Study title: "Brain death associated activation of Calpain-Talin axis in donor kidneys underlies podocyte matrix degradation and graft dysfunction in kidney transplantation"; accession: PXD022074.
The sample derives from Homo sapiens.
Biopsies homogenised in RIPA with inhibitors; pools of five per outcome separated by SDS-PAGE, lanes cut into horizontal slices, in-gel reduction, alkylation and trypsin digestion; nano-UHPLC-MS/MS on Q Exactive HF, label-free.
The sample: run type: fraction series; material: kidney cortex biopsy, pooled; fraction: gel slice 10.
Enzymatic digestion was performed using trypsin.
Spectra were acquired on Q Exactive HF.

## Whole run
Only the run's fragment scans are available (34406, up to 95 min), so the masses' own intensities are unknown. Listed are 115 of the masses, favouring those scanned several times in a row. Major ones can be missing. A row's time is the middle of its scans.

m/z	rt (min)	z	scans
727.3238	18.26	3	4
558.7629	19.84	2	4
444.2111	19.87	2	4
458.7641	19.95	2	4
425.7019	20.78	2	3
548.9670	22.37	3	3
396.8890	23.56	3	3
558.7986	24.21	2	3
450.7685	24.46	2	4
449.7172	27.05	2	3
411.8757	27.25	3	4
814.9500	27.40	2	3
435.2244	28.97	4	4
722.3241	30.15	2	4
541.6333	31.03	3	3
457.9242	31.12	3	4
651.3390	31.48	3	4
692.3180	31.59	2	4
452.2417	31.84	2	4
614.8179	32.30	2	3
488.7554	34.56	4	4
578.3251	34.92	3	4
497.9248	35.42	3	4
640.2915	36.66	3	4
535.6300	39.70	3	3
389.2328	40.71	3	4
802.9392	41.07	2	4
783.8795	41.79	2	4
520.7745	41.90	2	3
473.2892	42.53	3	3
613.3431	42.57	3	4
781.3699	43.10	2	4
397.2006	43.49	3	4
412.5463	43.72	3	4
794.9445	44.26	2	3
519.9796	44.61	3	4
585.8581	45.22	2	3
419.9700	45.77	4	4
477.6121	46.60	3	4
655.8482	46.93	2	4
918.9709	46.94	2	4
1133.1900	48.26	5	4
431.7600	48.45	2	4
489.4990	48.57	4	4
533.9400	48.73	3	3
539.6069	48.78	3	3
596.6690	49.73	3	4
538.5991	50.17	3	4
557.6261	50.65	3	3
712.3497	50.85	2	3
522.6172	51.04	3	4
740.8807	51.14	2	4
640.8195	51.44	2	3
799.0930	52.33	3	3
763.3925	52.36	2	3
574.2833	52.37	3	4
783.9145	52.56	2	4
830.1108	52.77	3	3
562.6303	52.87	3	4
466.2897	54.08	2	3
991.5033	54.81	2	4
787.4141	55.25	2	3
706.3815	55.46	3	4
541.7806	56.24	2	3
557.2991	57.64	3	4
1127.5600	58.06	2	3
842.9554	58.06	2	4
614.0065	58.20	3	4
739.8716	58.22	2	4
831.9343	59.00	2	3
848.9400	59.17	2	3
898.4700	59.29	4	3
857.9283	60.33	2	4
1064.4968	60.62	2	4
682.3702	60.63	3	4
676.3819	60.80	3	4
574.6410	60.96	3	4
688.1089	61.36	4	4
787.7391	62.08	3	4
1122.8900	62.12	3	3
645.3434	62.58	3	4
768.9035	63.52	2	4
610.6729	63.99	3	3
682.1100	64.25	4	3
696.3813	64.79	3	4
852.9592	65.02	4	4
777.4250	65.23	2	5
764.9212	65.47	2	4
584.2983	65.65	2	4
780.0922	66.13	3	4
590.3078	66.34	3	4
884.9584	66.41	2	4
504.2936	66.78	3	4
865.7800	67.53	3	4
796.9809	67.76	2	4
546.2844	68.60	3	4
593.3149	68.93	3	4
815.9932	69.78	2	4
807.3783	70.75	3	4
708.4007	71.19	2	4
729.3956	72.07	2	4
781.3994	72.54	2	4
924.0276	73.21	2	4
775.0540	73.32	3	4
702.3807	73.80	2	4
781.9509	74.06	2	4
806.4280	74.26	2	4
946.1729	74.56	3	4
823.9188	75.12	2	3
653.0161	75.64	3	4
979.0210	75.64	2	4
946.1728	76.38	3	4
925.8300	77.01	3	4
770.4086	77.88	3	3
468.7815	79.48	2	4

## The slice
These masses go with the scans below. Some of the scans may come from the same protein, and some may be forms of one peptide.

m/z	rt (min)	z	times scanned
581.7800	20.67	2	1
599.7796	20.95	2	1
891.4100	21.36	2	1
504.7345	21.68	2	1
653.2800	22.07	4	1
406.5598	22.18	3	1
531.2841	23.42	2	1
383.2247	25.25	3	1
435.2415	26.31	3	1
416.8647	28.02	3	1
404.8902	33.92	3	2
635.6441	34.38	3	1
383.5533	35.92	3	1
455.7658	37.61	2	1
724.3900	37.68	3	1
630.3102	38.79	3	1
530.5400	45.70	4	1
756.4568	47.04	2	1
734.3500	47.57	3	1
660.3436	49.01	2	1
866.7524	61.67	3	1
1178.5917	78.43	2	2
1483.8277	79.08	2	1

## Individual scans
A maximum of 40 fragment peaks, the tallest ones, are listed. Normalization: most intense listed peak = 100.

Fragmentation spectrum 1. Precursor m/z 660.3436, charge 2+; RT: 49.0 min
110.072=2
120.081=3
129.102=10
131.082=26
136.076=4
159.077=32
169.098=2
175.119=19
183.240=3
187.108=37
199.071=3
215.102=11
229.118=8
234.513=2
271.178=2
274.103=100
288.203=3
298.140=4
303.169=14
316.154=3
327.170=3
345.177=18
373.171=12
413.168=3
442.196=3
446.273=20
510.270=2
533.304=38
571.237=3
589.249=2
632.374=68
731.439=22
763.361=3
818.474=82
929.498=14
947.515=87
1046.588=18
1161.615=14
Call: SADVESVVSGTLR (99%)
Interpreted peaks:
175.119 → y1+
288.203 → y2+
446.273 → y4+
533.304 → y5+
632.374 → y6+
731.439 → y7+
818.474 → y8+
947.515 → y9+
1046.588 → y10+
1161.615 → y11+
159.077 → b2+
274.103 → b3+
373.171 → b4+
589.249 → b6+
271.178 → y2-NH3+
929.498 → y9-H2O+
571.237 → b6-H2O+
131.082 → a2+
345.177 → a4+
169.098 → internal SV-H2O
187.108 → internal SV
215.102 → internal DV
229.118 → internal VE

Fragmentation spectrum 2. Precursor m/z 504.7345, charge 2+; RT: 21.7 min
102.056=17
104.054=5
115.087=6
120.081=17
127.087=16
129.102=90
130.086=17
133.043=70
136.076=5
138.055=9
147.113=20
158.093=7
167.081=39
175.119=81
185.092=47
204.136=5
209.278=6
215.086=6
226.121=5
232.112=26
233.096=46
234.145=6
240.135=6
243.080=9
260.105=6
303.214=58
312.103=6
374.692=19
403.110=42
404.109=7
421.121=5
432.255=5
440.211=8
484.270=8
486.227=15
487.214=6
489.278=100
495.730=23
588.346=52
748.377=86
Call: EMC(cam)VGEKR (99%)
Interpreted peaks:
175.119 → y1+
303.214 → y2+
432.255 → y3+
489.278 → y4+
588.346 → y5+
748.377 → y6+
374.692 → y6++
440.211 → y7++
421.121 → b3+
158.093 → y1-NH3+
243.080 → b2-H2O+
403.110 → b3-H2O+
102.056 → a1+
233.096 → a2+
495.730 → precursor-H2O++
232.112 → internal C(cam)V-CO
260.105 → internal C(cam)V
104.054 → Imm-M
133.043 → Imm-C(cam)

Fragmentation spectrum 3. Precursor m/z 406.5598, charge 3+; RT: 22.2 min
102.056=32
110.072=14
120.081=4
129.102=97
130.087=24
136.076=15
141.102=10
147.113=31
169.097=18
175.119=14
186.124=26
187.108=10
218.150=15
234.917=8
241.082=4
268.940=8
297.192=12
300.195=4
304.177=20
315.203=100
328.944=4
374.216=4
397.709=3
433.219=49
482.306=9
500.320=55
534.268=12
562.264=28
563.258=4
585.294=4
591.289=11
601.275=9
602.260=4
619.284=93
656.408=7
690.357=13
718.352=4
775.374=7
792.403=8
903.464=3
Call: RFEEGVGKPAK (99%)
Interpreted peaks:
147.113 → y1+
218.150 → y2+
315.203 → y3+
500.320 → y5+
300.195 → y6++
656.408 → y7+
304.177 → b2+
433.219 → b3+
562.264 → b4+
619.284 → b5+
718.352 → b6+
775.374 → b7+
903.464 → b8+
129.102 → y1-H2O+
130.087 → y1-NH3+
297.192 → y3-H2O+
601.275 → b5-H2O+
602.260 → b5-NH3+
534.268 → a4+
591.289 → a5+
690.357 → a6+
141.102 → internal PA-CO
169.097 → internal PA
186.124 → internal GK
102.056 → Imm-E
120.081 → Imm-F

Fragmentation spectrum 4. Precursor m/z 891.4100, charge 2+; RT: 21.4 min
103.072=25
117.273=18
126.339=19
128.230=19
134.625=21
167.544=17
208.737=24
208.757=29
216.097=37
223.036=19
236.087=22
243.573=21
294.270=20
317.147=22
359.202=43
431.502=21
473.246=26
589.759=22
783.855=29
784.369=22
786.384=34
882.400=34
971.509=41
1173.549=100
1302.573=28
Call: SQTYESDGKNQANPSR (90%)
Interpreted peaks:
359.202 → y3+
473.246 → y4+
786.384 → y7+
971.509 → y9+
1173.549 → y11+
783.855 → y14++
216.097 → b2+
317.147 → b3+
882.400 → precursor-H2O++

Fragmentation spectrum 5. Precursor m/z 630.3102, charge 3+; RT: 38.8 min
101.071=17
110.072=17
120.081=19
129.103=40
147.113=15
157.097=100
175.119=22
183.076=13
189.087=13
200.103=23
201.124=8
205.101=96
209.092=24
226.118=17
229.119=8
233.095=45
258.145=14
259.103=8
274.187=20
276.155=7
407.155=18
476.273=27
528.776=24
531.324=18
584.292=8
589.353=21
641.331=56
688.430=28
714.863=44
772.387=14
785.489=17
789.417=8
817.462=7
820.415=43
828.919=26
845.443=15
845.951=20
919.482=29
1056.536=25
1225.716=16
Call: TMLDFPQHVSSDKEVR (99%)
Interpreted peaks:
175.119 → y1+
274.187 → y2+
531.324 → y4+
820.415 → y7+
919.482 → y8+
1056.536 → y9+
528.776 → y9++
641.331 → y11++
714.863 → y12++
828.919 → y14++
233.095 → b2+
584.292 → y10-NH3++
205.101 → a2+
201.124 → internal LD-CO
226.118 → internal PQ
229.119 → internal LD
258.145 → internal KE
101.071 → Imm-Q
110.072 → Imm-H
120.081 → Imm-F

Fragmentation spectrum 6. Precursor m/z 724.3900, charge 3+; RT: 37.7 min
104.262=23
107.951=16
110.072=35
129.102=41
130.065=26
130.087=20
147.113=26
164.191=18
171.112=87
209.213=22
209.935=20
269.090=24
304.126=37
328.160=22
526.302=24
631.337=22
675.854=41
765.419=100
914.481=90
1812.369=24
Call: VAANAVDPKNDSHVLIELHK picked at isotope +1 (35%); else VAAN(deam)AVDPKNDSHVLIELHK (20%)
The extra dalton could be deamidation or an isotope peak.
Interpreted peaks for the first candidate:
147.113 → y1+
765.419 → y13++
171.112 → b2+
526.302 → b6+
129.102 → y1-H2O+
130.087 → y1-NH3+
328.160 → internal AANA
110.072 → Imm-H

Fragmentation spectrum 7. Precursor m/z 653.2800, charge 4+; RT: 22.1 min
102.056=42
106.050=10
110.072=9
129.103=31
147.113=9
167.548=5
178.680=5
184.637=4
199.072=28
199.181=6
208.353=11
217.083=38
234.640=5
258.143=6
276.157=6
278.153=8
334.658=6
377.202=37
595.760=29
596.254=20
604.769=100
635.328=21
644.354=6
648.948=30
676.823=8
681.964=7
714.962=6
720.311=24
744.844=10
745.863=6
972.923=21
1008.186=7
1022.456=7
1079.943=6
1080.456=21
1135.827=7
Call: no confident match

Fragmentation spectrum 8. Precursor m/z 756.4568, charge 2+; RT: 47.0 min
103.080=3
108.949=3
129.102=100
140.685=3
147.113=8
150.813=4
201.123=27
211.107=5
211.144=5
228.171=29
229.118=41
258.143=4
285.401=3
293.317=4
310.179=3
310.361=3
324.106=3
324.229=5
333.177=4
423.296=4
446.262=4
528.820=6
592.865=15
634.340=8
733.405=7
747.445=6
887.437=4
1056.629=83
Call: EVVKPLLVSTLGEK (99%)
Interpreted peaks:
147.113 → y1+
333.177 → y3+
446.262 → y4+
634.340 → y6+
733.405 → y7+
1056.629 → y10+
528.820 → y10++
592.865 → y11++
229.118 → b2+
129.102 → y1-H2O+
258.143 → y2-H2O+
211.107 → b2-H2O+
310.179 → b3-H2O+
201.123 → a2+
747.445 → precursor-H2O++
211.144 → internal PL
228.171 → internal VK
324.229 → internal PLL
423.296 → internal PLLV

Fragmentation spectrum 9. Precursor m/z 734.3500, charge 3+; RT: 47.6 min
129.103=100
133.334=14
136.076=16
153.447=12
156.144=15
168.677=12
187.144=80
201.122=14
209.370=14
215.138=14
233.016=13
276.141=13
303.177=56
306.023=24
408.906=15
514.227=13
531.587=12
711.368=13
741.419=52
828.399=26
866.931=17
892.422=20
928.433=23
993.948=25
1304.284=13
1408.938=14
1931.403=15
Call: TLMAQ(deam)SIYGGRVDNEFDQR (45%); else TLMAQSIYGGRVDN(deam)EFDQR (15%); else TLMAQSIYGGRVDNEFDQR picked at isotope +1 (5%)
Interpreted peaks for the first candidate:
303.177 → y2+
828.399 → y14++
928.433 → y16++
993.948 → y17++
215.138 → b2+
892.422 → b16++
187.144 → a2+
136.076 → Imm-Y

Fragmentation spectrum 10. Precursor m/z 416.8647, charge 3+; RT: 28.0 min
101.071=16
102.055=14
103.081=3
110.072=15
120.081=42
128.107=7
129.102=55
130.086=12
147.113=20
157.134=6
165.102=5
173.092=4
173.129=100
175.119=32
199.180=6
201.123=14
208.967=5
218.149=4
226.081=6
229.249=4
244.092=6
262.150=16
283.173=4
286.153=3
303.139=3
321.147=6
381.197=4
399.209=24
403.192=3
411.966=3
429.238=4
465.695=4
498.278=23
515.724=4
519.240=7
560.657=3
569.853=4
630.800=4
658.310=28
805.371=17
Call: TVENFC(cam)VHSR (99%)
Interpreted peaks:
175.119 → y1+
262.150 → y2+
399.209 → y3+
498.278 → y4+
658.310 → y5+
805.371 → y6+
403.192 → y6++
201.123 → b2+
381.197 → y3-H2O+
321.147 → y5-NH3++
515.724 → y8-H2O++
173.129 → a2+
226.081 → internal EN-H2O
244.092 → internal EN
102.055 → Imm-E
110.072 → Imm-H
120.081 → Imm-F

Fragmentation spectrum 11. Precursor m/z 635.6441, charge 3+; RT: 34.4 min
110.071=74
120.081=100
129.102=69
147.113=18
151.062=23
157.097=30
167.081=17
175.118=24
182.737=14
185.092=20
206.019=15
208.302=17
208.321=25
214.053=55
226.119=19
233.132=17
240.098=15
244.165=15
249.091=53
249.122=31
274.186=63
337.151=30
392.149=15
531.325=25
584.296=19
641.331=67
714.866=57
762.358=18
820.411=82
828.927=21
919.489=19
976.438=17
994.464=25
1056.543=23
Against scan 5, this peptide measures about 16.00 Da heavier. Recurring here: scan 5's y2+, y4+, y7+, y8+, y9+, y11++, y12++ and y14++. Shifted by that mass: that scan's b2+ to 249.091.
Call: TM(ox)LDFPQHVSSDKEVR (99%)
Interpreted peaks:
175.118 → y1+
274.186 → y2+
531.325 → y4+
820.411 → y7+
919.489 → y8+
1056.543 → y9+
641.331 → y11++
714.866 → y12++
828.927 → y14++
249.091 → b2+
584.296 → y10-NH3++
185.092 → b2-CH4SO+
226.119 → internal PQ
110.071 → Imm-H
120.081 → Imm-F

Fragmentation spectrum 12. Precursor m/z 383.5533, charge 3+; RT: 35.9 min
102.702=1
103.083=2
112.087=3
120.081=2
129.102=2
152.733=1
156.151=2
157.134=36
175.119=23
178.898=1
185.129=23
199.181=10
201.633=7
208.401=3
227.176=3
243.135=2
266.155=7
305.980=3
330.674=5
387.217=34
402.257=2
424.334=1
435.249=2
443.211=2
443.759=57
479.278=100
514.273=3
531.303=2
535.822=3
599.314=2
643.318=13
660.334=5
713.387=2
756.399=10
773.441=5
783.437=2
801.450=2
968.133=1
Call: IYVIEERAR (40%); else IYVEIERAR (35%)
The peaks leave doubt about the order of one residue pair.
Interpreted peaks for the first candidate:
175.119 → y1+
402.257 → y3+
201.633 → y3++
531.303 → y4+
266.155 → y4++
660.334 → y5+
330.674 → y5++
773.441 → y6+
387.217 → y6++
514.273 → y4-NH3+
643.318 → y5-NH3+
756.399 → y6-NH3+
112.087 → Imm-R-NH3

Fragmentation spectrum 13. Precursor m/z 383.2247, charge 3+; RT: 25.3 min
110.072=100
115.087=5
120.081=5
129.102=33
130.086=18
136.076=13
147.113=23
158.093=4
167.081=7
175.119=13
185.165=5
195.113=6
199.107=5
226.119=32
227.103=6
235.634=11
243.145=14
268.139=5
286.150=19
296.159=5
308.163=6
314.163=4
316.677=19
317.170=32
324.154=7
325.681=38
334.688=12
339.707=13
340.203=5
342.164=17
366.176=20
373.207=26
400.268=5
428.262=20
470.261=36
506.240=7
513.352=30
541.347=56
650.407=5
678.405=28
Call: RLSALHPPEK (99%)
Interpreted peaks:
147.113 → y1+
373.207 → y3+
470.261 → y4+
235.634 → y4++
428.262 → b4+
541.347 → b5+
678.405 → b6+
339.707 → b6++
129.102 → y1-H2O+
130.086 → y1-NH3+
400.268 → a4+
513.352 → a5+
650.407 → a6+
195.113 → internal PP
199.107 → internal PE-CO
227.103 → internal PE
324.154 → internal PPE
110.072 → Imm-H

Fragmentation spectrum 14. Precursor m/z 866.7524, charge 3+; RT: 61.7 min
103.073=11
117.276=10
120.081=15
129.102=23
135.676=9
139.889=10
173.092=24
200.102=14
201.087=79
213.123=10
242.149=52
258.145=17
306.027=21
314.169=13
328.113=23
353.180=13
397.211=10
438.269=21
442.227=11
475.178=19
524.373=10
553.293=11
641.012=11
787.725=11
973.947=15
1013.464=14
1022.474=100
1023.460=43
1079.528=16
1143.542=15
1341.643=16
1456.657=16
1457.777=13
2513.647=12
Call: AELGALPDDFIDSLEKTDDDKYK (90%)
Interpreted peaks:
438.269 → y3+
553.293 → y4+
1341.643 → y11+
1456.657 → y12+
973.947 → y16++
1022.474 → y17++
201.087 → b2+
314.169 → b3+
442.227 → b5+
1023.460 → b19++
129.102 → y1-H2O+
1013.464 → y17-H2O++
353.180 → b4-H2O+
173.092 → a2+
242.149 → internal LGA
258.145 → internal EK
328.113 → internal PDD
475.178 → internal PDDF
120.081 → Imm-F

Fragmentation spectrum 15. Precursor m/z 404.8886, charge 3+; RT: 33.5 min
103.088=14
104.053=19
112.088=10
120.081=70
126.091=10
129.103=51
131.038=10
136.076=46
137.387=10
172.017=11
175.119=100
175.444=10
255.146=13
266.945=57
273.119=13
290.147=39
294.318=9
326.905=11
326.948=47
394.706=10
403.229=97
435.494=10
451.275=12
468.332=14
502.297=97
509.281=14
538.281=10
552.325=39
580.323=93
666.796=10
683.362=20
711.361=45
Call: SPRPAAMVLDR (99%)
Interpreted peaks:
175.119 → y1+
290.147 → y2+
403.229 → y3+
502.297 → y4+
509.281 → b5+
255.146 → b5++
580.323 → b6+
711.361 → b7+
273.119 → y2-NH3+
552.325 → a6+
683.362 → a7+
104.053 → Imm-M
112.088 → Imm-R-NH3

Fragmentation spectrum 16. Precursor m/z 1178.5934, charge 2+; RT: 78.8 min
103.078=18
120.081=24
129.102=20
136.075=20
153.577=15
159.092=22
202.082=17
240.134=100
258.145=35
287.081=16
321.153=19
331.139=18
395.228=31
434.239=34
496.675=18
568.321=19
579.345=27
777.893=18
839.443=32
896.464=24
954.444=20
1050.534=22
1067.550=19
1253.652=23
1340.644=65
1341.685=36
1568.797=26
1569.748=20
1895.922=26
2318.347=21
Call: GSLLGC(cam)SIDISSVLDMEAITFK (90%)
Interpreted peaks:
395.228 → y3+
579.345 → y5+
839.443 → y7+
954.444 → y8+
1067.550 → y9+
1253.652 → y11+
1568.797 → y14+
258.145 → b3+
129.102 → y1-H2O+
1050.534 → y9-NH3+
240.134 → b3-H2O+
120.081 → Imm-F

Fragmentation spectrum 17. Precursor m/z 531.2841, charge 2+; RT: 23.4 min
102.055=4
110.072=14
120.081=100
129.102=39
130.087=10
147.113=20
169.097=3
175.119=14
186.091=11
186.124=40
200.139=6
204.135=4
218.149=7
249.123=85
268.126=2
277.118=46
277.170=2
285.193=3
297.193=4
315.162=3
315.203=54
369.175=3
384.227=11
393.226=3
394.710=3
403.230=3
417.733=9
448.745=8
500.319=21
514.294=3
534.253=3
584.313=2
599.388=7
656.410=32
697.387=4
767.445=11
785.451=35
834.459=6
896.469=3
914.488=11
Compared with scan 3, this peptide measures about 156.10 Da lighter. Shared peaks include scan 3's y1+, y2+, y3+, y5+ and y7+. Moved by the same mass: that scan's b3+ to 277.118 (b2+ here).
Call: FEEGVGKPAK (99%)
Interpreted peaks:
147.113 → y1+
218.149 → y2+
315.203 → y3+
500.319 → y5+
599.388 → y6+
656.410 → y7+
785.451 → y8+
393.226 → y8++
914.488 → y9+
277.118 → b2+
129.102 → y1-H2O+
130.087 → y1-NH3+
200.139 → y2-H2O+
297.193 → y3-H2O+
767.445 → y8-H2O+
384.227 → y8-H2O++
448.745 → y9-H2O++
249.123 → a2+
169.097 → internal PA
186.124 → internal GK
285.193 → internal VGK
102.055 → Imm-E
120.081 → Imm-F

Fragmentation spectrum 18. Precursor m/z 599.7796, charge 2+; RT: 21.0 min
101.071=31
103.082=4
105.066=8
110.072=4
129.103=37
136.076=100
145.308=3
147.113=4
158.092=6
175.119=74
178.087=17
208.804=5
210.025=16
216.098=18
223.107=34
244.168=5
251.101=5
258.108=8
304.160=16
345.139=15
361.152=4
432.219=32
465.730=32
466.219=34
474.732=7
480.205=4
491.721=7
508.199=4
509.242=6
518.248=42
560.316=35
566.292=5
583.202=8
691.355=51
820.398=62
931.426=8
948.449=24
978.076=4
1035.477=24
Call: YSQEMKQER (99%)
Interpreted peaks:
175.119 → y1+
304.160 → y2+
432.219 → y3+
560.316 → y4+
691.355 → y5+
820.398 → y6+
948.449 → y7+
474.732 → y7++
1035.477 → y8+
518.248 → y8++
251.101 → b2+
508.199 → b4+
158.092 → y1-NH3+
931.426 → y7-NH3+
465.730 → y7-H2O++
466.219 → y7-NH3++
509.242 → y8-H2O++
361.152 → b3-H2O+
223.107 → a2+
480.205 → a4+
216.098 → internal SQ
258.108 → internal QE
345.139 → internal SQE
101.071 → Imm-Q
136.076 → Imm-Y

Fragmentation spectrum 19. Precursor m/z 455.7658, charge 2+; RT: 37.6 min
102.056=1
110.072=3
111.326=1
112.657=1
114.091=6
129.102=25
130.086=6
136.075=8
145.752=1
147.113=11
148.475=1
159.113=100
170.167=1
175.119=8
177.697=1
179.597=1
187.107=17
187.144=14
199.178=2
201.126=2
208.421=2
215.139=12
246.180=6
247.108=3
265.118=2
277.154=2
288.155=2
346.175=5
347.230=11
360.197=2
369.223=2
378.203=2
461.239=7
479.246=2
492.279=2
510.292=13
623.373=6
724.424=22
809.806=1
Call: SVTLYTVK (99%)
Interpreted peaks:
147.113 → y1+
246.180 → y2+
347.230 → y3+
510.292 → y4+
623.373 → y5+
724.424 → y6+
187.107 → b2+
288.155 → b3+
129.102 → y1-H2O+
130.086 → y1-NH3+
492.279 → y4-H2O+
159.113 → a2+
187.144 → internal TL-CO
215.139 → internal TL
247.108 → internal YT-H2O
265.118 → internal YT
277.154 → internal LY
378.203 → internal TLY
479.246 → internal TLYT
136.075 → Imm-Y

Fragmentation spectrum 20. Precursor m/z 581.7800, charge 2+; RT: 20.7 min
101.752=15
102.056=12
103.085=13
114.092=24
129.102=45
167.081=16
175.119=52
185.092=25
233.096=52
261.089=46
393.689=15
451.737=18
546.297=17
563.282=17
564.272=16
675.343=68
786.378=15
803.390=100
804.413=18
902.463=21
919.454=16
Call: EMVQEDQKR (99%)
Interpreted peaks:
175.119 → y1+
546.297 → y4+
675.343 → y5+
803.390 → y6+
902.463 → y7+
451.737 → y7++
261.089 → b2+
786.378 → y6-NH3+
393.689 → y6-NH3++
102.056 → a1+
233.096 → a2+

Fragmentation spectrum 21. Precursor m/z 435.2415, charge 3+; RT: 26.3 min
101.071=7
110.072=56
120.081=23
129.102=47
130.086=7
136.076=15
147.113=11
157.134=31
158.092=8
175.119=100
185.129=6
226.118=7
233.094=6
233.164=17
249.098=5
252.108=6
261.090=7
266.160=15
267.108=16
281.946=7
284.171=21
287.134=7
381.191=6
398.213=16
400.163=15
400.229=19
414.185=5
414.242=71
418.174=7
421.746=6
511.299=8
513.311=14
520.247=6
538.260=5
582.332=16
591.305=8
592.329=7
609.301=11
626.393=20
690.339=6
Call: ALEHSALAINHK (99%)
Interpreted peaks:
147.113 → y1+
284.171 → y2+
398.213 → y3+
511.299 → y4+
582.332 → y5+
185.129 → b2+
226.118 → b4++
538.260 → b5+
609.301 → b6+
129.102 → y1-H2O+
130.086 → y1-NH3+
266.160 → y2-H2O+
381.191 → y3-NH3+
520.247 → b5-H2O+
157.134 → a2+
110.072 → Imm-H

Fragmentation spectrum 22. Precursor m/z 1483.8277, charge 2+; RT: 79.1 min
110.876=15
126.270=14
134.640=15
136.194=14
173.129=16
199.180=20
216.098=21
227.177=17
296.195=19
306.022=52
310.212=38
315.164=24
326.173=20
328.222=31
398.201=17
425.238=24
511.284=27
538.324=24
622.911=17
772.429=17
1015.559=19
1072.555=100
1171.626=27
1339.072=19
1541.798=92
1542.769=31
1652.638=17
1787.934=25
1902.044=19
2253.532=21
Call: LITVNTPDLVLFVGEALVGNEAVDQLVK (90%)
Interpreted peaks:
1015.559 → y9+
1072.555 → y10+
1171.626 → y11+
1541.798 → y15+
1787.934 → y17+
227.177 → b2+
328.222 → b3+
310.212 → b3-H2O+
199.180 → a2+
216.098 → internal NT
315.164 → internal TVN
425.238 → internal PDLV
538.324 → internal PDLVL

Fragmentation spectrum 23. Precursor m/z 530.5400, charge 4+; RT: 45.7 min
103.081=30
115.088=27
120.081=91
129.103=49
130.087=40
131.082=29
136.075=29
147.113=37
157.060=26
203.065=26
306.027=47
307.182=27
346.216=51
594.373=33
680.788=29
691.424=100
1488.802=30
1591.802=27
Call: SDPKLPDDTTFPLPPPRPK picked at isotope +1 (60%)
Interpreted peaks:
147.113 → y1+
594.373 → y5+
691.424 → y6+
346.216 → y6++
203.065 → b2+
129.103 → y1-H2O+
130.087 → y1-NH3+
120.081 → Imm-F

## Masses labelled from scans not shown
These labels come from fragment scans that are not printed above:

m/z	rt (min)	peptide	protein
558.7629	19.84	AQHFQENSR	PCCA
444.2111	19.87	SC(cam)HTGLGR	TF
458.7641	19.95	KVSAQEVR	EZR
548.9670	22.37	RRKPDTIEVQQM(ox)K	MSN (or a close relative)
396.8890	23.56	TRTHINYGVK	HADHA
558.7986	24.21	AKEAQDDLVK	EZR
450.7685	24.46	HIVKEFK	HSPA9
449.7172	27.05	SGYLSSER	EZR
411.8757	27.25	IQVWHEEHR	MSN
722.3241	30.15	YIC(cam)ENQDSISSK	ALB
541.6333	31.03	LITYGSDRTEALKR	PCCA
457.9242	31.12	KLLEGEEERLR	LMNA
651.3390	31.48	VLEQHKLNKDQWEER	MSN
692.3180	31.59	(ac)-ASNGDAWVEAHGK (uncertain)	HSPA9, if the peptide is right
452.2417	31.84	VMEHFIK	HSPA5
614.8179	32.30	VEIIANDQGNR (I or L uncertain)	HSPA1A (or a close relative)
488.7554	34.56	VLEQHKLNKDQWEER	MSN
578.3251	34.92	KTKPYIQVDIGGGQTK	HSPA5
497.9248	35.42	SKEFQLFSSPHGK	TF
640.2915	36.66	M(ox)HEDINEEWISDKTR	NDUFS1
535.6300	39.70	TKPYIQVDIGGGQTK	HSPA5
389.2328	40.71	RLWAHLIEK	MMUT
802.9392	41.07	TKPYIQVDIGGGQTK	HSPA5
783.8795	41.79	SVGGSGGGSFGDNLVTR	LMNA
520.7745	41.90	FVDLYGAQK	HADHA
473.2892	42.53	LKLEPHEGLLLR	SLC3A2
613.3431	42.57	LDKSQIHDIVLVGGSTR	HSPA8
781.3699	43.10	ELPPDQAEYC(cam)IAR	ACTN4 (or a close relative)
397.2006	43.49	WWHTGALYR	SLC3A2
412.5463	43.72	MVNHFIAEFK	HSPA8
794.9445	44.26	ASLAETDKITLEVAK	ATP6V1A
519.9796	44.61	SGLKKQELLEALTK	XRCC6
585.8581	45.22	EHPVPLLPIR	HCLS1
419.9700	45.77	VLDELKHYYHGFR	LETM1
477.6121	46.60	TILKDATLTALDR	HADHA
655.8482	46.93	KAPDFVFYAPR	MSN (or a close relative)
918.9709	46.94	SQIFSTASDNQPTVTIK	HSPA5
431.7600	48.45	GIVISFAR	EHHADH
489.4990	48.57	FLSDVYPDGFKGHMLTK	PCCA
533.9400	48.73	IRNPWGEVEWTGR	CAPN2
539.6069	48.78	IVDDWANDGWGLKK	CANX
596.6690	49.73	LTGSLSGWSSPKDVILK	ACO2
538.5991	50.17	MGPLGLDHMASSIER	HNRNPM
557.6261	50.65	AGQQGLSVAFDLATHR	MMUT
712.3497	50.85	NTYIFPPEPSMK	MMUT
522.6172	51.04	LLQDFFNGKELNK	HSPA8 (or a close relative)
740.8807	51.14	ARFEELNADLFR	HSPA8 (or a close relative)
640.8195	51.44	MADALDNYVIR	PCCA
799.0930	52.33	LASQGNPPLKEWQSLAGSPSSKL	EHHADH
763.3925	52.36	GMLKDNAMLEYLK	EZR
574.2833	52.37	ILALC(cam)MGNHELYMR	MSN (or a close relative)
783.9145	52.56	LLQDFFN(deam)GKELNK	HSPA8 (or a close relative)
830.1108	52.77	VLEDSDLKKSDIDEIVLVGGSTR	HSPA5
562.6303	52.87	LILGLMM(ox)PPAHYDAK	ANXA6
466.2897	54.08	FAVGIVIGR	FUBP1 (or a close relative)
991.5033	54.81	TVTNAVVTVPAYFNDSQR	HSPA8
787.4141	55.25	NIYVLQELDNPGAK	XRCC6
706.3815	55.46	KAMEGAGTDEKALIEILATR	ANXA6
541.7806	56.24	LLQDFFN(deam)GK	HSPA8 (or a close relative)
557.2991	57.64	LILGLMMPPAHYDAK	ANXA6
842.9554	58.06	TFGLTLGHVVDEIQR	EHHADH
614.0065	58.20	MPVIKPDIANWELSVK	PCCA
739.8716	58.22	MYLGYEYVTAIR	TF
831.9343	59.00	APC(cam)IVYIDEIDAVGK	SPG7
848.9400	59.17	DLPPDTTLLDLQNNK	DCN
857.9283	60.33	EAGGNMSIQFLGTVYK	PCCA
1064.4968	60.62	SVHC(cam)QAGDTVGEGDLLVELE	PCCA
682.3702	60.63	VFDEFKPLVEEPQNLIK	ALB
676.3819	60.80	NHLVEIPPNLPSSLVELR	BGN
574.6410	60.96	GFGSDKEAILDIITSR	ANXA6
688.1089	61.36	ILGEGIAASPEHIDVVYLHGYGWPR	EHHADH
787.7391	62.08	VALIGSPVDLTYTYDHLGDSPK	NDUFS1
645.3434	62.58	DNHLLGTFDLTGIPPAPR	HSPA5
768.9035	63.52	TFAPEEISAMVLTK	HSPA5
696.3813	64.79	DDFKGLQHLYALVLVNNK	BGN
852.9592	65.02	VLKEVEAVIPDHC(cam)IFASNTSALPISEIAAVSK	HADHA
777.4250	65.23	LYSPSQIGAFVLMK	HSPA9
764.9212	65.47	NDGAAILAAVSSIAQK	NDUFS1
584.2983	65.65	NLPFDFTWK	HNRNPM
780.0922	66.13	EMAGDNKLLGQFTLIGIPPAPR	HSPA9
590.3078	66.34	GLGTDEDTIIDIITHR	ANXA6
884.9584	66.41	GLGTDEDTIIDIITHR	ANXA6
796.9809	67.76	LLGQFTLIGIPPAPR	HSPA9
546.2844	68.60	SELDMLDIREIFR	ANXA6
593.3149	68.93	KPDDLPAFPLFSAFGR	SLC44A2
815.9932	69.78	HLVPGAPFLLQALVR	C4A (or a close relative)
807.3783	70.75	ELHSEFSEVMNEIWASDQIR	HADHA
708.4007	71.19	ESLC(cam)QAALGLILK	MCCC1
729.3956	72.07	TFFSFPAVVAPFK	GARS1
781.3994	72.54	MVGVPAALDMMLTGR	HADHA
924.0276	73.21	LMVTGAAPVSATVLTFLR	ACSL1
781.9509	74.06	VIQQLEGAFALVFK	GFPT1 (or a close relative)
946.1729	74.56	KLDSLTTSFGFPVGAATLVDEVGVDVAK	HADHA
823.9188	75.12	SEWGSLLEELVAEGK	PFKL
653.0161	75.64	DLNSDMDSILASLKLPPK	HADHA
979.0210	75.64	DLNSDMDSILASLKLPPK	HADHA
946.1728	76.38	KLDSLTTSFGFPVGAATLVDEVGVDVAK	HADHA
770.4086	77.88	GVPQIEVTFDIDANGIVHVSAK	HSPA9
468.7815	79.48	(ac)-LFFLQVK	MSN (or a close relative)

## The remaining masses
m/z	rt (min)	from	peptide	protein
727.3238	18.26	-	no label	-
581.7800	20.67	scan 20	EMVQEDQKR	GGA1
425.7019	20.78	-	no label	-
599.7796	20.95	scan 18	YSQEMKQER	TRIP10
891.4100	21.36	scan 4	SQTYESDGKNQANPSR	ADAM9
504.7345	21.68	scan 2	EMC(cam)VGEKR	FKBP9 (or a close relative)
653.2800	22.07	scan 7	no label	-
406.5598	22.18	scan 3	RFEEGVGKPAK	EXOC8
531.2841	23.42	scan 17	FEEGVGKPAK	EXOC8
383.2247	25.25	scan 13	RLSALHPPEK	SRPRA
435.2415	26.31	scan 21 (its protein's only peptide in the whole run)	ALEHSALAINHK	CTPS2 (or a close relative) (rests on one peptide)
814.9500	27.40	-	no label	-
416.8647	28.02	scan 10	TVENFC(cam)VHSR	PPWD1
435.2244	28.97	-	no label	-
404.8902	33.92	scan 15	SPRPAAMVLDR	NTN4
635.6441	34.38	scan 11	TM(ox)LDFPQHVSSDKEVR	NLN
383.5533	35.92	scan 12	IYVIEERAR (only a guess)	-
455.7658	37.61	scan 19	SVTLYTVK	NLN
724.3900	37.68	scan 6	VAANAVDPKNDSHVLIELHK picked at isotope +1 (only a guess)	TRIP10, if the peptide is right
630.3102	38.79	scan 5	TMLDFPQHVSSDKEVR	NLN
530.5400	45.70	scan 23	SDPKLPDDTTFPLPPPRPK picked at isotope +1 (uncertain)	GGA1, if the peptide is right
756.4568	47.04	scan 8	EVVKPLLVSTLGEK	MECP2
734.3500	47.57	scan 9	TLMAQ(deam)SIYGGRVDNEFDQR (only a guess)	DYNC1H1, if the peptide is right
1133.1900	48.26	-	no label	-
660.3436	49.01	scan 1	SADVESVVSGTLR	ALDH4A1
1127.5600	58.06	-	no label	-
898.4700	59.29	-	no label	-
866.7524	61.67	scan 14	AELGALPDDFIDSLEKTDDDKYK	NLN
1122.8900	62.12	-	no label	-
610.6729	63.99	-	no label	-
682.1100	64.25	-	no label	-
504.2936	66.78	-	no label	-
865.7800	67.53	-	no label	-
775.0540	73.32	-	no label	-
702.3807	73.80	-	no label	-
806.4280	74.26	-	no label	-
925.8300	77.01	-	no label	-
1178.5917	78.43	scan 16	GSLLGC(cam)SIDISSVLDMEAITFK	CAPN1
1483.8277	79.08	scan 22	LITVNTPDLVLFVGEALVGNEAVDQLVK	SRPRA

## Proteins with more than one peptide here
- Scans 3 and 17: 2 peptides of Exocyst complex component 8 (EXOC8, Q8IYI6). These scans cover residues 692-702 of its 725 residues.
- Scans 5, 11, 14 and 19: 3 peptides of Neurolysin, mitochondrial (NLN, Q9BYT8). These scans cover residues 104-119, 218-240 and 417-424 of its 704 residues.
- Scans 13 and 22: 2 peptides of Signal recognition particle receptor subunit alpha (SRPRA, P08240). These scans cover residues 471-480 and 538-565 of its 638 residues.